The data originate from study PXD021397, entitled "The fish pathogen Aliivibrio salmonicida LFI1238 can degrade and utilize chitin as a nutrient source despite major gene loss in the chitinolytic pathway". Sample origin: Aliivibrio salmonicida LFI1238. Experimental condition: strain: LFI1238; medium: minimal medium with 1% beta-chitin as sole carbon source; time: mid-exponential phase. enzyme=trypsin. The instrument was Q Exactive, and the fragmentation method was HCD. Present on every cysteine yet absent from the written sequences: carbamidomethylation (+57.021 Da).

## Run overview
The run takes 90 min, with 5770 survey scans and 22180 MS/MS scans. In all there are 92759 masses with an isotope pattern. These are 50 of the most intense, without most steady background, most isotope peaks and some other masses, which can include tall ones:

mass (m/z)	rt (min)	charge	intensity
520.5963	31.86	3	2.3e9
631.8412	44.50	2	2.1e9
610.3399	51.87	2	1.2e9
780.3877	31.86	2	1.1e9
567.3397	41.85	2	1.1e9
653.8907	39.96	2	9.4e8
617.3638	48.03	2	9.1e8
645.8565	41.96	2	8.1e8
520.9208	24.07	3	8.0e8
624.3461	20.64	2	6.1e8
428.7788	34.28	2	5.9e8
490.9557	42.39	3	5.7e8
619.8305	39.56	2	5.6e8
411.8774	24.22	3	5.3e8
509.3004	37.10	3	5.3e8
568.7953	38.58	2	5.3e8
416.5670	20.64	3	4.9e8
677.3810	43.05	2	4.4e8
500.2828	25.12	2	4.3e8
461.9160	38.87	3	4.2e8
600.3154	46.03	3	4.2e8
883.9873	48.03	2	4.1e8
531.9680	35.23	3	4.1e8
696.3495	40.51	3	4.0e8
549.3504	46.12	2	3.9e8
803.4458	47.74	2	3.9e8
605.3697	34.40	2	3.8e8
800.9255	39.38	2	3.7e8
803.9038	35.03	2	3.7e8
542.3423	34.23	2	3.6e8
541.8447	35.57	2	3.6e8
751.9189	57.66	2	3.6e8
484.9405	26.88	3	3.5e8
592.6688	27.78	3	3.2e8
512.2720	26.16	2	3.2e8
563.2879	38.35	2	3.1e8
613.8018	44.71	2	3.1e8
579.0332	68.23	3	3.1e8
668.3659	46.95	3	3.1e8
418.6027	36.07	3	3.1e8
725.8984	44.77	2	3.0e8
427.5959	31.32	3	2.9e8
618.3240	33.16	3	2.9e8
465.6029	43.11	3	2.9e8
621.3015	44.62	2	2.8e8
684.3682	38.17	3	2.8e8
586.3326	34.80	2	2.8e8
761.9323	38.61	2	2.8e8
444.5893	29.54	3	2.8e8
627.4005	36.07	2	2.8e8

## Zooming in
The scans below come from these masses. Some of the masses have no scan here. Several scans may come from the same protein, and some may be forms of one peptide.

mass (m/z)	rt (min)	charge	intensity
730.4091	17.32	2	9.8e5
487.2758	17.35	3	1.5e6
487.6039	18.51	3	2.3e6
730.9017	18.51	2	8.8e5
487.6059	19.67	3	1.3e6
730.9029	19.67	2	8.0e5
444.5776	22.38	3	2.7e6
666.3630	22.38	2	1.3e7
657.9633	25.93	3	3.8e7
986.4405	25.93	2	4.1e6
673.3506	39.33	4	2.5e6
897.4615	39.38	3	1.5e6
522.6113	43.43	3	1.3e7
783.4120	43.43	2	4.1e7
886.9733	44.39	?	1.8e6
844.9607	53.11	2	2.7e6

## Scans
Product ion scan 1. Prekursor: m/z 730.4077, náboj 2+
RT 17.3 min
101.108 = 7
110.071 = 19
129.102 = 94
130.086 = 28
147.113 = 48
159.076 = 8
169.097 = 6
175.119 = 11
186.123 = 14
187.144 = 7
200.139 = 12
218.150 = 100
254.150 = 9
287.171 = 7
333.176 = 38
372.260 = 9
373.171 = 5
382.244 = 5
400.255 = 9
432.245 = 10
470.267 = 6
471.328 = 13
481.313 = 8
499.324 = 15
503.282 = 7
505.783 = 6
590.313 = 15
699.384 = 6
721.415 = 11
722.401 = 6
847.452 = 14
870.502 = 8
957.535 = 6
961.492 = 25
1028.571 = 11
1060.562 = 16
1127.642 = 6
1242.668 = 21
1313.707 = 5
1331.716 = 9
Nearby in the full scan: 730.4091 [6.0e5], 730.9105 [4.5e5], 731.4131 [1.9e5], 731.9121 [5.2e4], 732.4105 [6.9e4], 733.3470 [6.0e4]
Peptide call: KGTLVNGTVSAVDAK, 0.99
Source protein: 30S ribosomal protein S1 (rpsA, B6EIY0)
Annotation: [(147.113, "y1"), (218.150, "y2"), (333.176, "y3"), (432.245, "y4"), (503.282, "y5"), (590.313, "y6"), (847.452, "y9"), (961.492, "y10"), (1060.562, "y11"), (1331.716, "y14"), (186.123, "b2"), (287.171, "b3"), (400.255, "b4"), (499.324, "b5"), (870.502, "b9"), (957.535, "b10"), (1028.571, "b11"), (1127.642, "b12"), (1242.668, "b13"), (1313.707, "b14"), (129.102, "y1-H2O"), (130.086, "y1-NH3"), (200.139, "y2-H2O"), (169.097, "b2-NH3"), (382.244, "b4-H2O"), (481.313, "b5-H2O"), (470.267, "b10-H2O++"), (505.783, "b11-H2O++"), (101.108, "a1"), (372.260, "a4"), (471.328, "a5"), (159.076, "int(GT)"), (373.171, "int(SAVD)")]

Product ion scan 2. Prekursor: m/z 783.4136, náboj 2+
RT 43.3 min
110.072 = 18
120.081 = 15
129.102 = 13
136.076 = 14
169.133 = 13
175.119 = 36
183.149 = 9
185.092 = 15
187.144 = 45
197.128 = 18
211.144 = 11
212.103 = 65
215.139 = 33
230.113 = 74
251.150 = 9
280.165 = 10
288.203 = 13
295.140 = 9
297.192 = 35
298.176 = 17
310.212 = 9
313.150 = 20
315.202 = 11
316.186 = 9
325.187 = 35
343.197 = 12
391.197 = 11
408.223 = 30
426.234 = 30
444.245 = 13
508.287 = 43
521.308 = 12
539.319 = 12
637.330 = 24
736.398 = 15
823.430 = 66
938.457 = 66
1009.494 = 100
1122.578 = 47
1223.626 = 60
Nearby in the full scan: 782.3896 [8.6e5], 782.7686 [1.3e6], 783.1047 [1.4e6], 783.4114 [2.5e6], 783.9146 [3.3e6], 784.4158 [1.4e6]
Peptide call: GATITLADSVEGYIR, 0.99
Source protein: 30S ribosomal protein S1 (rpsA, B6EIY0)
Annotation: [(175.119, "y1"), (288.203, "y2"), (508.287, "y4"), (637.330, "y5"), (736.398, "y6"), (823.430, "y7"), (938.457, "y8"), (1009.494, "y9"), (1122.578, "y10"), (1223.626, "y11"), (230.113, "b3"), (343.197, "b4"), (444.245, "b5"), (212.103, "b3-H2O"), (325.187, "b4-H2O"), (426.234, "b5-H2O"), (539.319, "b6-H2O"), (315.202, "a4"), (187.144, "int(TI-CO)"), (197.128, "int(TI-H2O)"), (215.139, "int(TI)"), (298.176, "int(TIT-H2O)"), (316.186, "int(TIT)"), (136.076, "immonium Y")]

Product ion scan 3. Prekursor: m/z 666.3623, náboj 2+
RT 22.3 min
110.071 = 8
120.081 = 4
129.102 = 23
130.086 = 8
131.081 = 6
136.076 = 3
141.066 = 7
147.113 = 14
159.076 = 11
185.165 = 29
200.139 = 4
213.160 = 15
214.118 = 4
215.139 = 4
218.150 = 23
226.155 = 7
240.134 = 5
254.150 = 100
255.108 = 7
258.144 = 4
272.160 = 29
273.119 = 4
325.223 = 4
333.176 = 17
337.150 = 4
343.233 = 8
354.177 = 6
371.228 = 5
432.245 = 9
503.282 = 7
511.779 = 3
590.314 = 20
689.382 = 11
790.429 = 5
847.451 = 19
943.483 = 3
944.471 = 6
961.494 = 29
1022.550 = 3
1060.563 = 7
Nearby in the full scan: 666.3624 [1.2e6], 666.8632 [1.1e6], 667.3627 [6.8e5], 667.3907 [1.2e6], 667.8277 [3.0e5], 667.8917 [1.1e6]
Relative to scan 1, this peptide measures about 128.09 Da lighter. Recurring here: scan 1's y2, y3, y4, y5, y6, y9, y10 and y11. Moved by the same mass: that scan's b3 to 159.076 (b2 here), b4 to 272.160 (b3 here), b5 to 371.228 (b4 here).
Peptide call: GTLVNGTVSAVDAK, 0.99
Source protein: 30S ribosomal protein S1 (rpsA, B6EIY0)
Annotation: [(147.113, "y1"), (218.150, "y2"), (333.176, "y3"), (432.245, "y4"), (503.282, "y5"), (590.314, "y6"), (689.382, "y7"), (790.429, "y8"), (847.451, "y9"), (961.494, "y10"), (1060.563, "y11"), (159.076, "b2"), (272.160, "b3"), (371.228, "b4"), (129.102, "y1-H2O"), (130.086, "y1-NH3"), (200.139, "y2-H2O"), (943.483, "y10-H2O"), (944.471, "y10-NH3"), (141.066, "b2-H2O"), (254.150, "b3-H2O"), (131.081, "a2"), (343.233, "a4"), (185.165, "int(LV-CO)"), (213.160, "int(LV)"), (214.118, "int(VN)"), (215.139, "int(TL)"), (240.134, "int(GTV-H2O)"), (255.108, "int(NGT-H2O)"), (258.144, "int(GTV)"), (273.119, "int(NGT)")]

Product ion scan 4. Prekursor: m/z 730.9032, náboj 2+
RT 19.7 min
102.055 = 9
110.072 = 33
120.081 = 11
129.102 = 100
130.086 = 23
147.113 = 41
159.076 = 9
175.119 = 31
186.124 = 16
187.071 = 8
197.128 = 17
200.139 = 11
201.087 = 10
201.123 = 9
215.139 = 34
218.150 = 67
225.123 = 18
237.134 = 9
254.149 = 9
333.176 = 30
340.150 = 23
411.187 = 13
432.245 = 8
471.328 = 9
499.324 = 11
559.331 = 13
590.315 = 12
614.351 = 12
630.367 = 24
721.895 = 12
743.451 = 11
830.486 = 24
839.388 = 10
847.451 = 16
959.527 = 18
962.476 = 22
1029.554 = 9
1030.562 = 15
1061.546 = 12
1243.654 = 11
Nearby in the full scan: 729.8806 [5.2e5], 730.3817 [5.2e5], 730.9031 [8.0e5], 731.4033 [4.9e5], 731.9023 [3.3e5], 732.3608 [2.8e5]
Compared with scan 1, the neutral mass is about 0.99 Da heavier. The peaks in common include scan 1's b2, b5, y1, y2, y3, y4, y6 and y9. Shifted by that mass: scan 1's b11 to 1029.554, b13 to 1243.654, y10 to 962.476, y11 to 1061.546.
Peptide call: KGTLVN[Deamidated]GTVSAVDAK, 0.99
Source protein: 30S ribosomal protein S1 (rpsA, B6EIY0)
Annotation: [(147.113, "y1"), (218.150, "y2"), (333.176, "y3"), (432.245, "y4"), (590.315, "y6"), (847.451, "y9"), (962.476, "y10"), (1061.546, "y11"), (186.124, "b2"), (499.324, "b5"), (614.351, "b6"), (1029.554, "b11"), (1243.654, "b13"), (129.102, "y1-H2O"), (130.086, "y1-NH3"), (200.139, "y2-H2O"), (201.123, "y2-NH3"), (471.328, "a5"), (721.895, "precursor-H2O++"), (159.076, "int(GT)"), (187.071, "int(DA)"), (197.128, "int(TL-H2O)"), (215.139, "int(TL)")]

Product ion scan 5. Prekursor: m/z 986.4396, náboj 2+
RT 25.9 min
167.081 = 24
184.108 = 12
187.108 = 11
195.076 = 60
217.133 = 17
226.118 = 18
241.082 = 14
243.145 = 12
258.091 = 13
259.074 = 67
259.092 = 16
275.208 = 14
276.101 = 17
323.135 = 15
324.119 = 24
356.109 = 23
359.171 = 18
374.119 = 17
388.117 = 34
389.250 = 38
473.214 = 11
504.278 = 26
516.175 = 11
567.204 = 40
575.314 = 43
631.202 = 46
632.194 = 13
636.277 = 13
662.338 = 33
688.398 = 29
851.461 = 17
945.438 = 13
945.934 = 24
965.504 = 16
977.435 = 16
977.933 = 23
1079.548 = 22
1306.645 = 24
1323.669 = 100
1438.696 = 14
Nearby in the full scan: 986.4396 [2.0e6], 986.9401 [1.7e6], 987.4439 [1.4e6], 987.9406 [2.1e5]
Peptide call: QM[Oxidation]EEDPFNNYLADNKK, 0.99
Source protein: 30S ribosomal protein S1 (rpsA, B6EIY0)
Annotation: [(275.208, "y2"), (389.250, "y3"), (504.278, "y4"), (575.314, "y5"), (688.398, "y6"), (851.461, "y7"), (965.504, "y8"), (1079.548, "y9"), (1323.669, "y11"), (662.338, "y11++"), (1438.696, "y12"), (276.101, "b2"), (1306.645, "y11-NH3"), (258.091, "b2-H2O"), (259.074, "b2-NH3"), (388.117, "b3-NH3"), (516.175, "b4-H2O"), (631.202, "b5-H2O"), (977.435, "precursor-H2O++"), (977.933, "precursor-NH3++"), (241.082, "int(EE-H2O)"), (243.145, "int(NK)"), (259.092, "int(EE)"), (356.109, "int(EED-H2O)"), (359.171, "int(PFN)"), (374.119, "int(EED)"), (473.214, "int(PFNN)"), (636.277, "int(PFNNY)")]

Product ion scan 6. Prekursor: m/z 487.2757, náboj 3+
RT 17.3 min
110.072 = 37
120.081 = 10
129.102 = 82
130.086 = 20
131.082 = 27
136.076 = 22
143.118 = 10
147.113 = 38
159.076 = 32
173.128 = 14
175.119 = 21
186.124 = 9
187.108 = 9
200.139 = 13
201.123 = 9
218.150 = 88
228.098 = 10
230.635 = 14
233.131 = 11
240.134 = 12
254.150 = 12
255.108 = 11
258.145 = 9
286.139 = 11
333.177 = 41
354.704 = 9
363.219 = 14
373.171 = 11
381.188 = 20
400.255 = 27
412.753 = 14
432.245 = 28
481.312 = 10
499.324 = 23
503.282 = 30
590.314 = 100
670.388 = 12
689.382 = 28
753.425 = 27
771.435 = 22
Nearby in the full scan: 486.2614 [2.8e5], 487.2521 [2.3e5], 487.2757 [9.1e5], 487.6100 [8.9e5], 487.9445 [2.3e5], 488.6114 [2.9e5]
Same neutral mass as scan 1, at another charge and at about the same time. Recurring here: that scan's b4, b5, y1, y2, y3, y4, y5 and y6.
Peptide call: KGTLVNGTVSAVDAK, 0.99
Source protein: 30S ribosomal protein S1 (rpsA, B6EIY0)
Annotation: [(147.113, "y1"), (218.150, "y2"), (333.177, "y3"), (432.245, "y4"), (503.282, "y5"), (590.314, "y6"), (689.382, "y7"), (186.124, "b2"), (400.255, "b4"), (499.324, "b5"), (670.388, "b7"), (771.435, "b8"), (129.102, "y1-H2O"), (130.086, "y1-NH3"), (200.139, "y2-H2O"), (201.123, "y2-NH3"), (481.312, "b5-H2O"), (753.425, "b8-H2O"), (131.082, "int(GT-CO)"), (159.076, "int(GT)"), (187.108, "int(VS)"), (240.134, "int(GTV-H2O)"), (258.145, "int(GTV)"), (286.139, "int(AVD)"), (373.171, "int(SAVD)")]

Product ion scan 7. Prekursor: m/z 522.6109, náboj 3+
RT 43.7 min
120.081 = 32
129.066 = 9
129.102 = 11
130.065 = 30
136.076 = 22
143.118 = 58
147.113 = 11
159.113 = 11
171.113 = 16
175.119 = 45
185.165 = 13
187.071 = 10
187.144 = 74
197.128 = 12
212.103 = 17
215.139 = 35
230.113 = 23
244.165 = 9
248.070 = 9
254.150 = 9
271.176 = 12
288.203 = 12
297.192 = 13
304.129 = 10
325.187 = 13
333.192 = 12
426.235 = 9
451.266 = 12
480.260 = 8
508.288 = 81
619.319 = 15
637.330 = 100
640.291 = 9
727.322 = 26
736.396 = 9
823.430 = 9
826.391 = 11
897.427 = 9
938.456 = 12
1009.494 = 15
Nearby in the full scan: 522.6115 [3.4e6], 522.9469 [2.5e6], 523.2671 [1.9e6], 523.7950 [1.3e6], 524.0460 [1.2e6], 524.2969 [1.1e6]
Same neutral mass as scan 2, in a different charge state and at about the same time. Shared peaks include that scan's y1, y2, y4, y5, y6, y7, y8 and y9.
Peptide call: GATITLADSVEGYIR, 0.99
Source protein: 30S ribosomal protein S1 (rpsA, B6EIY0)
Annotation: [(175.119, "y1"), (288.203, "y2"), (451.266, "y3"), (508.288, "y4"), (637.330, "y5"), (736.396, "y6"), (823.430, "y7"), (938.456, "y8"), (1009.494, "y9"), (129.066, "b2"), (230.113, "b3"), (271.176, "y2-NH3"), (619.319, "y5-H2O"), (212.103, "b3-H2O"), (325.187, "b4-H2O"), (426.235, "b5-H2O"), (187.071, "int(AD)"), (187.144, "int(TI-CO)"), (197.128, "int(TI-H2O)"), (215.139, "int(TI)"), (136.076, "immonium Y")]

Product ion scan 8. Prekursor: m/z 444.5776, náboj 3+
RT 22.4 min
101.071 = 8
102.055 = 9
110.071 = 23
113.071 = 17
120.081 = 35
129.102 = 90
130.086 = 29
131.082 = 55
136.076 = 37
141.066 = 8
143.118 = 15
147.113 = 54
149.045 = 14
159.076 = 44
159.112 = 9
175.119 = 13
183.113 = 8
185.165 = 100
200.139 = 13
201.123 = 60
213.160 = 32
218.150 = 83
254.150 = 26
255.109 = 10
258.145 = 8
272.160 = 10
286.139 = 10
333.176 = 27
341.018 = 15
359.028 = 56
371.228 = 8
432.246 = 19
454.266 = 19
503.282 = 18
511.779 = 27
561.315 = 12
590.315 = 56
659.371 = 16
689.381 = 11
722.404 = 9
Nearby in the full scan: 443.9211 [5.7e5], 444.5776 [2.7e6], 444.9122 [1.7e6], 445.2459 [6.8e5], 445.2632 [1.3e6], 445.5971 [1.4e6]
The same neutral mass as scan 3, in a different charge state and at about the same time. Shared peaks include scan 3's b4, y1, y2, y3, y4, y5, y6 and y7.
Peptide call: GTLVNGTVSAVDAK, 0.99
Source protein: 30S ribosomal protein S1 (rpsA, B6EIY0)
Annotation: [(147.113, "y1"), (218.150, "y2"), (333.176, "y3"), (432.246, "y4"), (503.282, "y5"), (590.315, "y6"), (689.381, "y7"), (159.076, "b2"), (272.160, "b3"), (371.228, "b4"), (129.102, "y1-H2O"), (130.086, "y1-NH3"), (200.139, "y2-H2O"), (201.123, "y2-NH3"), (141.066, "b2-H2O"), (254.150, "b3-H2O"), (131.082, "a2"), (185.165, "int(LV-CO)"), (213.160, "int(LV)"), (258.145, "int(GTV)"), (286.139, "int(AVD)")]

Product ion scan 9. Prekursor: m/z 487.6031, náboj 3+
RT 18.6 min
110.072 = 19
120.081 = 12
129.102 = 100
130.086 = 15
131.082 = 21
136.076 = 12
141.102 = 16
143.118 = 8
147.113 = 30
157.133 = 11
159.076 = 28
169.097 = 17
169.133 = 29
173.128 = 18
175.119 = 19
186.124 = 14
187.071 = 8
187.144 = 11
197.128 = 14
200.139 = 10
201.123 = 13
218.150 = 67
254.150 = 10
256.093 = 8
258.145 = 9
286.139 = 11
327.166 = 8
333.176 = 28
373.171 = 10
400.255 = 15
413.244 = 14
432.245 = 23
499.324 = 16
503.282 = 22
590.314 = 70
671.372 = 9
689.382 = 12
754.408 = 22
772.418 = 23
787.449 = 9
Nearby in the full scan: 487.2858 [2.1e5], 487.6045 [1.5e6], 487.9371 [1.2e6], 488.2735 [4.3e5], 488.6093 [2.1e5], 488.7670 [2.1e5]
The same neutral mass as scan 4, at another charge. Shared peaks include that scan's b2, b5, y1, y2, y3, y4 and y6.
Peptide call: KGTLVN[Deamidated]GTVSAVDAK, 0.95
Source protein: 30S ribosomal protein S1 (rpsA, B6EIY0)
Annotation: [(147.113, "y1"), (218.150, "y2"), (333.176, "y3"), (432.245, "y4"), (503.282, "y5"), (590.314, "y6"), (689.382, "y7"), (186.124, "b2"), (400.255, "b4"), (499.324, "b5"), (671.372, "b7"), (772.418, "b8"), (129.102, "y1-H2O"), (130.086, "y1-NH3"), (200.139, "y2-H2O"), (201.123, "y2-NH3"), (169.097, "b2-NH3"), (754.408, "b8-H2O"), (131.082, "int(GT-CO)"), (159.076, "int(GT)"), (187.071, "int(DA)"), (258.145, "int(GTV)"), (286.139, "int(AVD)"), (373.171, "int(VN[Deamidated]GT)")]

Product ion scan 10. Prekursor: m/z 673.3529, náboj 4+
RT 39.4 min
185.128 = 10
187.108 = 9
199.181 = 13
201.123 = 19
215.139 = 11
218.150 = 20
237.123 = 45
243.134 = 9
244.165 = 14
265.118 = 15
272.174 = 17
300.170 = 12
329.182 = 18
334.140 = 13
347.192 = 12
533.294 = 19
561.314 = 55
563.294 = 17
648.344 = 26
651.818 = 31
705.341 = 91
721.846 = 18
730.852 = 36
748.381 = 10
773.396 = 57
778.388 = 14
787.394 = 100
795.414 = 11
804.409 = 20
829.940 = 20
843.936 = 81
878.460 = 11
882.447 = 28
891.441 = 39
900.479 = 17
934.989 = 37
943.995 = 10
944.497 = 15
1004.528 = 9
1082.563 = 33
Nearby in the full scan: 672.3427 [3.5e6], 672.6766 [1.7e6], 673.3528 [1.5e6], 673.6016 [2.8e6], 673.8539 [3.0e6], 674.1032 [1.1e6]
Peptide call: TSELSRDRIEDASLILSVGDSVEAK, 0.90
Source protein: 30S ribosomal protein S1 (rpsA, B6EIY0)
Annotation: [(218.150, "y2"), (347.192, "y3"), (533.294, "y5"), (705.341, "y7"), (804.409, "y8"), (891.441, "y9"), (1004.528, "y10"), (651.818, "b11++"), (730.852, "b13++"), (787.394, "b14++"), (843.936, "b15++"), (900.479, "b16++"), (943.995, "b17++"), (201.123, "y2-NH3"), (329.182, "y3-H2O"), (721.846, "b13-H2O++"), (778.388, "b14-H2O++"), (934.989, "b17-H2O++"), (187.108, "int(SV)"), (215.139, "int(EL-CO)"), (243.134, "int(EL)"), (944.497, "b17++ M+1")]

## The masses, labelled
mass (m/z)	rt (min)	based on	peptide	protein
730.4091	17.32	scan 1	KGTLVNGTVSAVDAK	rpsA
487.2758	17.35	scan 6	KGTLVNGTVSAVDAK	rpsA
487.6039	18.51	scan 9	KGTLVN[Deamidated]GTVSAVDAK	rpsA
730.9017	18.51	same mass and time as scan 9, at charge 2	KGTLVN[Deamidated]GTVSAVDAK	rpsA
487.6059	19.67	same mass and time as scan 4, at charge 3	KGTLVN[Deamidated]GTVSAVDAK	rpsA
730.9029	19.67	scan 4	KGTLVN[Deamidated]GTVSAVDAK	rpsA
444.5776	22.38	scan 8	GTLVNGTVSAVDAK	rpsA
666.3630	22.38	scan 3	GTLVNGTVSAVDAK	rpsA
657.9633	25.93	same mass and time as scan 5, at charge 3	QM[Oxidation]EEDPFNNYLADNKK	rpsA
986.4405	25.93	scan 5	QM[Oxidation]EEDPFNNYLADNKK	rpsA
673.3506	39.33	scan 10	TSELSRDRIEDASLILSVGDSVEAK	rpsA
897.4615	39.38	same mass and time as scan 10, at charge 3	TSELSRDRIEDASLILSVGDSVEAK	rpsA
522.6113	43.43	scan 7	GATITLADSVEGYIR	rpsA
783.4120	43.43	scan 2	GATITLADSVEGYIR	rpsA
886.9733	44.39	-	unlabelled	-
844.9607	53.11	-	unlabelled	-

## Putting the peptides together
- Scans 1, 2, 3, 4, 5, 6, 7, 8, 9 and 10: 5 peptides of 30S ribosomal protein S1 (rpsA, B6EIY0). These scans cover residues 435-504 of its 557 residues.